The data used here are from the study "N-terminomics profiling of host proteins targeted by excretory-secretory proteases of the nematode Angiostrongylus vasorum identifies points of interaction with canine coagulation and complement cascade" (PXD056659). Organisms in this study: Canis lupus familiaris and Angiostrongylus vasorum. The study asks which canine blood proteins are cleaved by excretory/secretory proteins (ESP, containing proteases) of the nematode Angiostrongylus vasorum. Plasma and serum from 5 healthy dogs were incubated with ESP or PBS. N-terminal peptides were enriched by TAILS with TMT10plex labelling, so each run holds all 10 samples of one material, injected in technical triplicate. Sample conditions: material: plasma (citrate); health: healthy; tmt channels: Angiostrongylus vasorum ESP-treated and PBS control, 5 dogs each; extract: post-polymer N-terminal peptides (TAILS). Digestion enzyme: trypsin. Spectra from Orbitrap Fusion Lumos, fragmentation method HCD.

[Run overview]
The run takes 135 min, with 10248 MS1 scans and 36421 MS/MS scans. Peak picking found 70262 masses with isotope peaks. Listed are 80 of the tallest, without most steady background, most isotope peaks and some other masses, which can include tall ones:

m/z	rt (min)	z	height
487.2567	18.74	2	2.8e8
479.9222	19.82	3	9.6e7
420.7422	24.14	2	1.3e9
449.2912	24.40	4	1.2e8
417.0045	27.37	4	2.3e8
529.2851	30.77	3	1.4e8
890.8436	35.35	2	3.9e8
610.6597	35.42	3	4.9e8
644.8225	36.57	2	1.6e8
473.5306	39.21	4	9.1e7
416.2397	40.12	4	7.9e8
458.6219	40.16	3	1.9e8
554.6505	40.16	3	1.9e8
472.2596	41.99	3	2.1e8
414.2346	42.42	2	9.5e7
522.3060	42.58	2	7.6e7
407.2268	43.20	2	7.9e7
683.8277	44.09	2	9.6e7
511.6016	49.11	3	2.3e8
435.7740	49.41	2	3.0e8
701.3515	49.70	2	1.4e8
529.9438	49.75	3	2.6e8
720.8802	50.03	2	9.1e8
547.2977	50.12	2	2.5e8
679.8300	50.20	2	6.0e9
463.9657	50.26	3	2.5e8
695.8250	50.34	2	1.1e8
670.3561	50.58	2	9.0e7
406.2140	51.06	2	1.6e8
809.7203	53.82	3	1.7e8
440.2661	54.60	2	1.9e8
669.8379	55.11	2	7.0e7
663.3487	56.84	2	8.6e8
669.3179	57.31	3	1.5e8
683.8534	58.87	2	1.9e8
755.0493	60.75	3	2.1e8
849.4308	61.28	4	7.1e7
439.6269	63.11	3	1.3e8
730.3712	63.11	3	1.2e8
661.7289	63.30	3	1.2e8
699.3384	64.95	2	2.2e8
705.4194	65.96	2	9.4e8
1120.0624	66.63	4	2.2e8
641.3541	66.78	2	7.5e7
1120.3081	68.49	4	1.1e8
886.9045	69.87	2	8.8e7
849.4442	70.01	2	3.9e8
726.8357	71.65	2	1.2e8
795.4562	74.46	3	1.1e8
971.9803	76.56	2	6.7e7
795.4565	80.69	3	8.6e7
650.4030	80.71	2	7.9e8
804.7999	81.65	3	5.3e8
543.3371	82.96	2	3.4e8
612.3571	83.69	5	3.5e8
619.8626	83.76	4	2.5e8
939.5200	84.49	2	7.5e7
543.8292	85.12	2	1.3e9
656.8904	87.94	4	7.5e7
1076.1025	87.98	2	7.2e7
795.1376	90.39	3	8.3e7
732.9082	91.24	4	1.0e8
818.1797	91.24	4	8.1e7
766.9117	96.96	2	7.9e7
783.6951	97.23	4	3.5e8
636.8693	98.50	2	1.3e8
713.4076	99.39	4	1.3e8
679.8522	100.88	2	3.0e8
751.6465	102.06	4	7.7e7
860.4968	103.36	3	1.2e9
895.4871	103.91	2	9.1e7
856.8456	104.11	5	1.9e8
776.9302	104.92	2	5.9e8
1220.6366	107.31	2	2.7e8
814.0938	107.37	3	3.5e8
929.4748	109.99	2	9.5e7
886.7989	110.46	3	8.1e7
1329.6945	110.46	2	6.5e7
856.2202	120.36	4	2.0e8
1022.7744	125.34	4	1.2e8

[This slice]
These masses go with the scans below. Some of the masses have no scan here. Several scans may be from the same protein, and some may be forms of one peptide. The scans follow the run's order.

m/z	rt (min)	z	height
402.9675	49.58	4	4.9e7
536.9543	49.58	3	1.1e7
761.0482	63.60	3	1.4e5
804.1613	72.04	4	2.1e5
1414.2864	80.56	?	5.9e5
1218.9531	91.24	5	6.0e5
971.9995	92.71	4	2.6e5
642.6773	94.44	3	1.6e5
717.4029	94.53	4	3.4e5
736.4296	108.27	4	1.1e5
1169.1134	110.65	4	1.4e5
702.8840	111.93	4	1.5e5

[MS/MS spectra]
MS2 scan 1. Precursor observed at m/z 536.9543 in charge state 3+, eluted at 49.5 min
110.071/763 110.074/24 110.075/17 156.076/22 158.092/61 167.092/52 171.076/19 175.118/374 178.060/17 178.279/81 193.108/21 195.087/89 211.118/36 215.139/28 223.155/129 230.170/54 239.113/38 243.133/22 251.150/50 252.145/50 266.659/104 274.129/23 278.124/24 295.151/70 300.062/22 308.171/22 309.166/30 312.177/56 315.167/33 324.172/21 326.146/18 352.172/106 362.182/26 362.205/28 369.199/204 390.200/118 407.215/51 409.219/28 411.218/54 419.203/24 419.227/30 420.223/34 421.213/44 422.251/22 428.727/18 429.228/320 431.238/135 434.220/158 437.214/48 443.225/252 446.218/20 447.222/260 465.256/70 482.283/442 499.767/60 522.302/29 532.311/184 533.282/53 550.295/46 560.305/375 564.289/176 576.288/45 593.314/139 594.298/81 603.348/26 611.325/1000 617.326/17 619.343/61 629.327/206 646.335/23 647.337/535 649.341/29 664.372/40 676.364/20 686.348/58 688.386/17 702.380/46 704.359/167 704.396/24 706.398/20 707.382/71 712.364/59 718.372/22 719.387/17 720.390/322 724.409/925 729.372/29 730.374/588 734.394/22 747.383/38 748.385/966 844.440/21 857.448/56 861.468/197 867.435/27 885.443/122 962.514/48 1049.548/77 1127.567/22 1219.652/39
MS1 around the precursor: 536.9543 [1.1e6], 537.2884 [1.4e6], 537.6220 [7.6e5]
Candidate: [+229.1629]-C[+57.0215]GISTHIEIGHR - firm, 99%
Protein: Phosphatidylinositol-glycan-specific phospholipase D (GPLD1, A0A8P0PCS1, Canis lupus)
Fragment assignments: immonium H = 110.07, y1-NH3 = 158.09, int GH-CO = 167.09, y1 = 175.12, int GH = 195.09, int TH-CO = 211.12, int IE-CO = 215.14, int HI-CO = 223.16, whole tag = 230.17, int TH = 239.11, int IE = 243.13, int HI = 251.15, y2-NH3 = 295.15, int IGH = 308.17, y2 = 312.18, int STH = 326.15, y3-NH3 = 352.17, a1 = 362.21, y3 = 369.20, b1 = 390.20, a2 = 419.23, y7++ = 431.24, b6-H2O++ = 434.22, int EIGH = 437.21, b6++ = 443.23, b2 = 447.22, y4-NH3 = 465.26, y4 = 482.28, b7++ = 499.77, a3 = 532.31, b3 = 560.31, b8++ = 564.29, y5-H2O = 593.31, y5-NH3 = 594.30, y5 = 611.33, a4 = 619.34, b4-H2O = 629.33, b4 = 647.34, b10++ = 649.34, y6-H2O = 706.40, y6-NH3 = 707.38, a5 = 720.39, y6 = 724.41, b5-H2O = 730.37, b5 = 748.39, y7-NH3 = 844.44, a6 = 857.45, y7 = 861.47, b6-H2O = 867.44, b6 = 885.44, y8 = 962.51, y9 = 1049.55, b8 = 1127.57, y11 = 1219.65

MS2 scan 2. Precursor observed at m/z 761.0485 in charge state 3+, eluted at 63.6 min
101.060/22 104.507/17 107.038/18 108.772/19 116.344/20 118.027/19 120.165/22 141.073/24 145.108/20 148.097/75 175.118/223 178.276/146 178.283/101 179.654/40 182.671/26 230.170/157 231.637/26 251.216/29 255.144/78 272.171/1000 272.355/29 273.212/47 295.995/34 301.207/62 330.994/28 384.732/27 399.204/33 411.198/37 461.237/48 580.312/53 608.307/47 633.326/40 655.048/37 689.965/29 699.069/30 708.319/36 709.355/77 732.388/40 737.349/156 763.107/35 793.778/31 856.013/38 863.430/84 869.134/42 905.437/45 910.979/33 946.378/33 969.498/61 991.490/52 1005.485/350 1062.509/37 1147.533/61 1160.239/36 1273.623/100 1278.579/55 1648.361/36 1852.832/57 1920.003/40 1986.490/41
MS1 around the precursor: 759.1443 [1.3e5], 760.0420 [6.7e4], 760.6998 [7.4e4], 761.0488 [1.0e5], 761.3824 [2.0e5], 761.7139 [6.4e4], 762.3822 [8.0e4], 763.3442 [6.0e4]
Candidate: [+229.1629]-AC[+57.0215]FEPANQMVK[+229.1629]C[+57.0215]DPR - firm, 99%
Protein: Tubulin alpha chain (LOC119866377, A0A8C0NXM2, Canis lupus)
Fragment assignments: y1 = 175.12, whole tag = 230.17, y2-NH3 = 255.14, y2 = 272.17, a1 = 273.21, b1 = 301.21, int PANQ = 411.20, b2 = 461.24, a3 = 580.31, b3 = 608.31, int K[+229.1629]C[+57.0215]D = 633.33, a4 = 709.36, int VK[+229.1629]C[+57.0215]D = 732.39, b4 = 737.35, b6 = 905.44, b13++ = 1005.49, b8 = 1147.53, b9 = 1278.58

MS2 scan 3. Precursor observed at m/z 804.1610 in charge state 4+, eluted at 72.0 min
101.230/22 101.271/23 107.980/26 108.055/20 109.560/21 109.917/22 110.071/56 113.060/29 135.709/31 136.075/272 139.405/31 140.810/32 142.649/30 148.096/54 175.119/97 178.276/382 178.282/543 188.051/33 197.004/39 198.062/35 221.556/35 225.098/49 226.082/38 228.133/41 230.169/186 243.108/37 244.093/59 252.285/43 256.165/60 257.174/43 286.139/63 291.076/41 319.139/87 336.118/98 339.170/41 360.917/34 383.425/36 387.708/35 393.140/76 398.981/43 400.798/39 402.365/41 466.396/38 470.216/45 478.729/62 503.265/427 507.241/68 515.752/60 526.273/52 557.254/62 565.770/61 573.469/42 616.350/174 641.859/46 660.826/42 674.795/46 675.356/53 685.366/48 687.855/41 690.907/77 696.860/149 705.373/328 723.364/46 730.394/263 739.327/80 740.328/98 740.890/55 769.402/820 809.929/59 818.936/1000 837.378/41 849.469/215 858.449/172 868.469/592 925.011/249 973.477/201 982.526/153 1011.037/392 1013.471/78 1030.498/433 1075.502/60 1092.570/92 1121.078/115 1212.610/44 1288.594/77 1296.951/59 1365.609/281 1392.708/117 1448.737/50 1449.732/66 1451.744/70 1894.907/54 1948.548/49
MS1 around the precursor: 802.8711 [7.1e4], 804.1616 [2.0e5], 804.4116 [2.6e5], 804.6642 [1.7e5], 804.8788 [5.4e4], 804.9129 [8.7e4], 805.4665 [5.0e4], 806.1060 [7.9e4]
Candidate: [+229.1629]-SADLNQDGYGDLVVGAPGYSRPGHVQVGR - firm, 99%
Protein: Phosphatidylinositol-glycan-specific phospholipase D (GPLD1, A0A8P0PCS1, Canis lupus)
Fragment assignments: immonium H = 110.07, immonium Y = 136.08, y1 = 175.12, int LN = 228.13, whole tag = 230.17, int NQ = 243.11, int QD = 244.09, int VVG = 256.17, int GDL = 286.14, int DGY = 336.12, int DGYG = 393.14, b3 = 503.27, b4 = 616.35, y13-NH3++ = 696.86, y13++ = 705.37, b5 = 730.39, y14++ = 740.89, y15++ = 769.40, y16-H2O++ = 809.93, y16++ = 818.94, y8 = 849.47, b6 = 858.45, y17++ = 868.47, y18++ = 925.01, b7 = 973.48, y19++ = 982.53, y20++ = 1011.04, b8-NH3 = 1013.47, b8 = 1030.50, y21++ = 1092.57, y22++ = 1121.08, b11 = 1365.61, y13-NH3 = 1392.71

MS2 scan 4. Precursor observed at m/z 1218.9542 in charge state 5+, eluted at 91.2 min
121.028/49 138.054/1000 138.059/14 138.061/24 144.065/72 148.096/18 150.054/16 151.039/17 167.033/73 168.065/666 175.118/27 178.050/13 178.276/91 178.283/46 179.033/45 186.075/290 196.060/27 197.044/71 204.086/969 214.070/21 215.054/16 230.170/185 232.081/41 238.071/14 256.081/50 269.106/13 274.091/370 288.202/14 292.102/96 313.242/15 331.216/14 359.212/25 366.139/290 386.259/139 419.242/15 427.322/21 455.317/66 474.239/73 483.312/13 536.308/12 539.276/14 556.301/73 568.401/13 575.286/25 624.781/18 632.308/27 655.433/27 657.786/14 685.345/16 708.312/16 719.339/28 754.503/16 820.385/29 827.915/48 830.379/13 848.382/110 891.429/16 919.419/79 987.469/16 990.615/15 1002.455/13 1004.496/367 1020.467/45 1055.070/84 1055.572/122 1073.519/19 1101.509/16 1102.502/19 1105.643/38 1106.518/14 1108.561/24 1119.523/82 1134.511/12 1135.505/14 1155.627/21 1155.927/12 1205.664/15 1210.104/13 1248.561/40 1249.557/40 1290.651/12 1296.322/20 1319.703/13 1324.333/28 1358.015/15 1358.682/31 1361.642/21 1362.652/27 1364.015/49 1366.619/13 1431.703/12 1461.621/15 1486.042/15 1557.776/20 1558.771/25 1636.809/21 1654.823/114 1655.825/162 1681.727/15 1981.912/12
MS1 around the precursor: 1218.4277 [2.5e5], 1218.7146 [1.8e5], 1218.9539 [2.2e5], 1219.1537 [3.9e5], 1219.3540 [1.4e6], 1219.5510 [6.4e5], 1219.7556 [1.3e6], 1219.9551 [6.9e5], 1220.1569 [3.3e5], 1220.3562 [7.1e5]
Candidate: no reliable match

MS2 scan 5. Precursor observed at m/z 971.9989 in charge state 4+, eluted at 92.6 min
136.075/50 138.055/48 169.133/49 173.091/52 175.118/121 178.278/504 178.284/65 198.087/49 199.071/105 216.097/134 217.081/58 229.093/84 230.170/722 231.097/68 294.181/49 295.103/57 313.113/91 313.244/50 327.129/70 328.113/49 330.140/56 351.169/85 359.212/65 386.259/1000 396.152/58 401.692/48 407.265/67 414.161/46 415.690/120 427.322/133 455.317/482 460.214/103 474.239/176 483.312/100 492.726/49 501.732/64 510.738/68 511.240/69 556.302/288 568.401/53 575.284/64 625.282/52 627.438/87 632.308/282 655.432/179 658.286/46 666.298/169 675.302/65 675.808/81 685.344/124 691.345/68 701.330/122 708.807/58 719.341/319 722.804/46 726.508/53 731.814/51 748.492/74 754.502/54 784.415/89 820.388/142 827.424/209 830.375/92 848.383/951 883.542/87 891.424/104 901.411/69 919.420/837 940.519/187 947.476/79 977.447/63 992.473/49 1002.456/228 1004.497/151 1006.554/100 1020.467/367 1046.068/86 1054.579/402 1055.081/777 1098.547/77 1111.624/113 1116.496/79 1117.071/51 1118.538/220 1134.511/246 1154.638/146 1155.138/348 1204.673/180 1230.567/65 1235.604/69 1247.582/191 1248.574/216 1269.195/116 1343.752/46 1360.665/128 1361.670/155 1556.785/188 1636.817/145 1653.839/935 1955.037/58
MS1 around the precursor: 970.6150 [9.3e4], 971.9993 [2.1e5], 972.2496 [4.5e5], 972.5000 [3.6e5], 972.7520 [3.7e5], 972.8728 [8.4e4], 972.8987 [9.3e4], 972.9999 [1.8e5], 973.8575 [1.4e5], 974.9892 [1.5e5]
Candidate: [+229.1629]-EDTGSEATNNTEVSLPK[+229.1629]PPVIENGYVEHMIR - firm, 99%
Protein: Haptoglobin (HP, P19006, Canis lupus)
Fragment assignments: immonium Y = 136.08, int AT = 173.09, y1 = 175.12, int TN-H2O = 198.09, int DT-H2O = 199.07, int TN = 216.10, int DT = 217.08, int NN = 229.09, whole tag = 230.17, int TE = 231.10, int PPV = 294.18, int TNN = 330.14, b1 = 359.21, int PPVI = 407.27, int PK[+229.1629]-CO = 427.32, int PK[+229.1629] = 455.32, b2 = 474.24, y4 = 556.30, int LPK[+229.1629] = 568.40, b3 = 575.28, b4 = 632.31, int SLPK[+229.1629] = 655.43, y5 = 685.34, a5 = 691.35, b5-H2O = 701.33, b5 = 719.34, int PK[+229.1629]PPV = 748.49, y6 = 784.42, a6 = 820.39, y14++ = 827.42, b6-H2O = 830.38, b6 = 848.38, a7 = 891.42, b7-H2O = 901.41, b7 = 919.42, y7 = 947.48, a8 = 992.47, b8-H2O = 1002.46, y8 = 1004.50, b8 = 1020.47, y16-NH3++ = 1046.07, y16++ = 1054.58, y16++ iso1 = 1055.08, b9-H2O = 1116.50, y9 = 1118.54, b9 = 1134.51, y18++ = 1154.64, y18++ iso1 = 1155.14, y10 = 1247.58, y11 = 1360.67, y11 iso1 = 1361.67, y13 = 1556.79, y14-NH3 = 1636.82, y14 = 1653.84

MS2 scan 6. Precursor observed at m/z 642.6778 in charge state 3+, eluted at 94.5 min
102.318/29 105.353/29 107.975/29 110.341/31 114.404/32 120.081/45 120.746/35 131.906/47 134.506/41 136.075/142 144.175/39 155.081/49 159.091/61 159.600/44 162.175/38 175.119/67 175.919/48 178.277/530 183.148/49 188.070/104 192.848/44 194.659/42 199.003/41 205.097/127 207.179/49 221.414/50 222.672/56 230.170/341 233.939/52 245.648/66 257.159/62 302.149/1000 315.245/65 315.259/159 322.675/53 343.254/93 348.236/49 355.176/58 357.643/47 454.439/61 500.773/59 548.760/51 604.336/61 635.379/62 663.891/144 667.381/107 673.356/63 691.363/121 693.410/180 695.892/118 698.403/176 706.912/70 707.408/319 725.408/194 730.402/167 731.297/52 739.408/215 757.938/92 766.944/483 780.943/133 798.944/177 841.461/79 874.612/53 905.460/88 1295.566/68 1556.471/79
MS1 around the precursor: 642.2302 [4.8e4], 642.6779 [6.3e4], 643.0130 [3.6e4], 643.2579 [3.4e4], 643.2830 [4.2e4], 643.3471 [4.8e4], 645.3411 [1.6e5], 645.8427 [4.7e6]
Candidate: [+229.1629]-IM[+15.9949]GGSVDAK[+229.1629]GSFPW - firm, 99%
Protein: Haptoglobin (HP, P19006, Canis lupus)
Fragment assignments: immonium F = 120.08, immonium W = 159.09, y1 = 205.10, whole tag = 230.17, y2 = 302.15, a1 = 315.26, b1 = 343.25, b4 = 604.34, b9++ = 667.38, b5-H2O = 673.36, b5 = 691.36, b10++ = 695.89, b11-H2O++ = 730.40, b11++ = 739.41, b7-CH4SO = 841.46, b7 = 905.46

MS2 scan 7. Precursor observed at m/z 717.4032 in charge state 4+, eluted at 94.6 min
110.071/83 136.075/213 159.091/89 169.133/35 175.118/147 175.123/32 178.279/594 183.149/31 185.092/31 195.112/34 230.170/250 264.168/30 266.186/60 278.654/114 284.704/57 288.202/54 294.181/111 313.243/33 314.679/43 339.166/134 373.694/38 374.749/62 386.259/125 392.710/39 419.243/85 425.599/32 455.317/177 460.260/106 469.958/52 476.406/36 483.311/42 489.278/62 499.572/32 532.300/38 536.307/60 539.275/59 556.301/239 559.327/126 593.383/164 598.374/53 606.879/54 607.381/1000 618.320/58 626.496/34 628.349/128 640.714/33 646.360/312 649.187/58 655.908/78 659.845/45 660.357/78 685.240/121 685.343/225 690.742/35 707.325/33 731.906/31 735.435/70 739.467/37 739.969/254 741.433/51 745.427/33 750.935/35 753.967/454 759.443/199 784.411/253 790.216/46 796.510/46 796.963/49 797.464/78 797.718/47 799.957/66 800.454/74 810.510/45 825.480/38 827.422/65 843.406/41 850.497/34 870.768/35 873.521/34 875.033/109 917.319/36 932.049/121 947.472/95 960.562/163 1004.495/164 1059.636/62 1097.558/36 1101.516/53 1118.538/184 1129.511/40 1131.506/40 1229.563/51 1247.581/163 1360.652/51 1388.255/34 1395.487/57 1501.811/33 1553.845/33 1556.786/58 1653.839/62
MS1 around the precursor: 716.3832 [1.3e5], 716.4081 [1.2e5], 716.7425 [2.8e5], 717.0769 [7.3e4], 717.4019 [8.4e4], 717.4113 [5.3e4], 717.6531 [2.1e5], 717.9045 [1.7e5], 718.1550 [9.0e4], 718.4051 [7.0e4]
Relative to scan 5, the neutral mass is about 1018.38 Da lighter. Recurring here: scan 5's y7, y8, y9, y10, y11, y13, y14 and y14++.
Candidate: [+229.1629]-TEVSLPK[+229.1629]PPVIENGYVEHMIR - firm, 99%
Protein: Haptoglobin (HP, P19006, Canis lupus)
Fragment assignments: immonium H = 110.07, immonium Y = 136.08, y1 = 175.12, int PP = 195.11, whole tag = 230.17, y4++ = 278.65, y2 = 288.20, int PPV = 294.18, y6++ = 392.71, y3 = 419.24, int PK[+229.1629] = 455.32, b2 = 460.26, int PPVIE = 536.31, y4-NH3 = 539.28, y4 = 556.30, b3 = 559.33, b7-H2O++ = 598.37, b7++ = 607.38, b4-H2O = 628.35, b4 = 646.36, b8++ = 655.91, y5 = 685.34, b5-H2O = 741.43, b10++ = 753.97, b5 = 759.44, y6 = 784.41, b11++ = 810.51, y14++ = 827.42, b12++ = 875.03, b13++ = 932.05, y7 = 947.47, b14++ = 960.56, y8 = 1004.50, y9-NH3 = 1101.52, y9 = 1118.54, y10-H2O = 1229.56, y10 = 1247.58, y11 = 1360.65, y13 = 1556.79, y14 = 1653.84

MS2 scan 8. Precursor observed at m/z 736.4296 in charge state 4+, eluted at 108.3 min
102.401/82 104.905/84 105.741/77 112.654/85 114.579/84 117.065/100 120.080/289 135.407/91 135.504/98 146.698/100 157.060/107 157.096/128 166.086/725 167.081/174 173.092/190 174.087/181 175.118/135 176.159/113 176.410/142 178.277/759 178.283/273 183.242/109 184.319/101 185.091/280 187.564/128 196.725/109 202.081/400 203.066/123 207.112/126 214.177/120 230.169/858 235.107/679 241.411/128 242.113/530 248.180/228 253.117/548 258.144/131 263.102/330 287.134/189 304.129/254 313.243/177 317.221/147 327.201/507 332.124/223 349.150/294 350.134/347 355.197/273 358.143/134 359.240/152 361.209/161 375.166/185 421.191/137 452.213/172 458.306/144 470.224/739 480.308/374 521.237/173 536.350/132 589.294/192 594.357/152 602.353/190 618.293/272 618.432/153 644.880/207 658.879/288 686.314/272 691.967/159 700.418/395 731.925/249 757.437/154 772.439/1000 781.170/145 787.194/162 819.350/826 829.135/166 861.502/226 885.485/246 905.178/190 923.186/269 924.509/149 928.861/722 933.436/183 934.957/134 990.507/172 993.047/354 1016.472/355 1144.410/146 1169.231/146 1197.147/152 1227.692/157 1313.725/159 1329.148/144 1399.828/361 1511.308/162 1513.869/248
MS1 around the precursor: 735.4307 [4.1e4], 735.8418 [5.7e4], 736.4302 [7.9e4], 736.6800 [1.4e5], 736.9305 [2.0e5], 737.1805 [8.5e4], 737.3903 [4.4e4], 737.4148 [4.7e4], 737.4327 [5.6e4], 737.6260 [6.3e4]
Candidate: [+229.1629]-MQLK[+229.1629]PMEINPEMLNK[+229.1629]VLAR - firm, 99%
Protein: Ubiquitin carboxyl-terminal hydrolase (A0A8C0LW50, Canis lupus)
Fragment assignments: y1 = 175.12, whole tag = 230.17, y3 = 359.24, b1 = 361.21, y4 = 458.31, b4++ = 480.31, b6++ = 594.36, b3 = 602.35, b7++ = 658.88, y10++ = 700.42, parent-H2O++++ = 731.93, y11++ = 757.44, b9++ = 772.44, b15+++ = 829.14, y18+++ = 861.50, b11++ = 885.49, y10 = 1399.83, y11 = 1513.87

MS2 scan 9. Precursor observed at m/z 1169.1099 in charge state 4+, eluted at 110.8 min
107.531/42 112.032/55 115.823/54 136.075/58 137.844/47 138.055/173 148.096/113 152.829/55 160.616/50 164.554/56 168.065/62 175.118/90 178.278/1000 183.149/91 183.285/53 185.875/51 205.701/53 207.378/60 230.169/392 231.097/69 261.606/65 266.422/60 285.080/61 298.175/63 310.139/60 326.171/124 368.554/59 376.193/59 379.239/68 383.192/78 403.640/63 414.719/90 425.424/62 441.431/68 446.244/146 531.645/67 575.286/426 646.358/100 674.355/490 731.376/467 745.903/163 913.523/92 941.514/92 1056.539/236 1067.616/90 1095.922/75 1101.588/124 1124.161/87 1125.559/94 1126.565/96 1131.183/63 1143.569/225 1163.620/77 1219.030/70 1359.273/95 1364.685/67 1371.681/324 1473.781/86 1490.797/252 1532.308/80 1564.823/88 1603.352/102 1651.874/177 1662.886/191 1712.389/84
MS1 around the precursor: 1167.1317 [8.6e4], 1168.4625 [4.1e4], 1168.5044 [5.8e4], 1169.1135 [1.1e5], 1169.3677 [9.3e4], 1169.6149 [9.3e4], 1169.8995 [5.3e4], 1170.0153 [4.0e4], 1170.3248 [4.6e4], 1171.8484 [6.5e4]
Candidate: [+229.1629]-SEEVGPLDSVEPTEEEEN[+0.9840]QVIK[+229.1629]LTAPVEIGMK[+229.1629]MNSR - tentative, 55%; alternatively [+229.1629]-SEEVGPLDSVEPTEEEENQ[+0.9840]VIK[+229.1629]LTAPVEIGMK[+229.1629]MNSR - speculative, 20%
Too few site-determining ions to place the modification firmly.
Protein: Promotilin (A0A8C0RCH9, Canis lupus), if the peptide is right
Fragment assignments for the first candidate: y1 = 175.12, whole tag = 230.17, int TE = 231.10, int PLD = 326.17, y3 = 376.19, int EVGP = 383.19, b2 = 446.24, b3 = 575.29, a4 = 646.36, b4 = 674.36, b5 = 731.38, y11++ = 745.90, a7 = 913.52, b7 = 941.51, b8 = 1056.54, y25+++ = 1101.59, b9-H2O = 1125.56, b9-H2O iso1 = 1126.57, b9 = 1143.57, b11 = 1371.68, y11-NH3 = 1473.78, y11 = 1490.80, y24++ = 1603.35, y25++ = 1651.87, y13 = 1662.89

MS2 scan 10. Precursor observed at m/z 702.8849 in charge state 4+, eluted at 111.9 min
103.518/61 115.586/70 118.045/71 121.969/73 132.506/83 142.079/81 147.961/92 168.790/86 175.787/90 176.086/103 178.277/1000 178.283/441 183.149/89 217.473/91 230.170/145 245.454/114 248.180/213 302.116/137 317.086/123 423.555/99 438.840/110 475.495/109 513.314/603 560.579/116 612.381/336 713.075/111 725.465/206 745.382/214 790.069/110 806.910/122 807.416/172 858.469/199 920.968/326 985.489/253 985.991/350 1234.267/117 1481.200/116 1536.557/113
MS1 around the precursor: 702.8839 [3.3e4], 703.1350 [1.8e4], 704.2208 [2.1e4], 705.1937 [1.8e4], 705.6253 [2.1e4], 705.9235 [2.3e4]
Candidate: [+229.1629]-FGGVLHLSDLDGDGLDEIIVGAPLR as its M+1 isotope - good, 90%
Protein: Phosphatidylinositol-glycan-specific phospholipase D (GPLD1, A0A8P0PCS1, Canis lupus)
Fragment assignments: whole tag = 230.17, y5 = 513.31, y6 = 612.38, y7 = 725.47, b14++ = 806.91, b14++ iso1 = 807.42, b16++ = 920.97, b17++ = 985.49, b17++ iso1 = 985.99

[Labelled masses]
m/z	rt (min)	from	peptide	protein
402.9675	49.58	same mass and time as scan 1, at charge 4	[+229.1629]-C[+57.0215]GISTHIEIGHR	GPLD1
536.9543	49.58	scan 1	[+229.1629]-C[+57.0215]GISTHIEIGHR	GPLD1
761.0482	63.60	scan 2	[+229.1629]-AC[+57.0215]FEPANQMVK[+229.1629]C[+57.0215]DPR	Tubulin alpha chain (A0A8C0NXM2)
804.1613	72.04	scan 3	[+229.1629]-SADLNQDGYGDLVVGAPGYSRPGHVQVGR	GPLD1
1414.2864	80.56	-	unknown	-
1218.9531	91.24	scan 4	unknown	-
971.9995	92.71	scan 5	[+229.1629]-EDTGSEATNNTEVSLPK[+229.1629]PPVIENGYVEHMIR	HP
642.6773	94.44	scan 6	[+229.1629]-IM[+15.9949]GGSVDAK[+229.1629]GSFPW	HP
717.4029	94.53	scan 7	[+229.1629]-TEVSLPK[+229.1629]PPVIENGYVEHMIR	HP
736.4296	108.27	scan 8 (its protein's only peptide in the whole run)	[+229.1629]-MQLK[+229.1629]PMEINPEMLNK[+229.1629]VLAR	Ubiquitin carboxyl-terminal hydrolase (A0A8C0LW50) (rests on one peptide)
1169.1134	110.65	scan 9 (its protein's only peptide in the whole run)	[+229.1629]-SEEVGPLDSVEPTEEEEN[+0.9840]QVIK[+229.1629]LTAPVEIGMK[+229.1629]MNSR (uncertain)	Promotilin (A0A8C0RCH9), if the peptide is right (rests on one peptide)
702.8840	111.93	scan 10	[+229.1629]-FGGVLHLSDLDGDGLDEIIVGAPLR as its M+1 isotope	GPLD1

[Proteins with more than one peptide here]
- Scans 1, 3 and 10: 3 peptides of Phosphatidylinositol-glycan-specific phospholipase D (GPLD1, A0A8P0PCS1, Canis lupus). These scans cover residues 27-38, 389-417 and 720-744 of its 842 residues.
- Scans 5, 6 and 7: 3 peptides of Haptoglobin (HP, P19006, Canis lupus). These scans cover residues 1-31 and 85-98 of its 329 residues.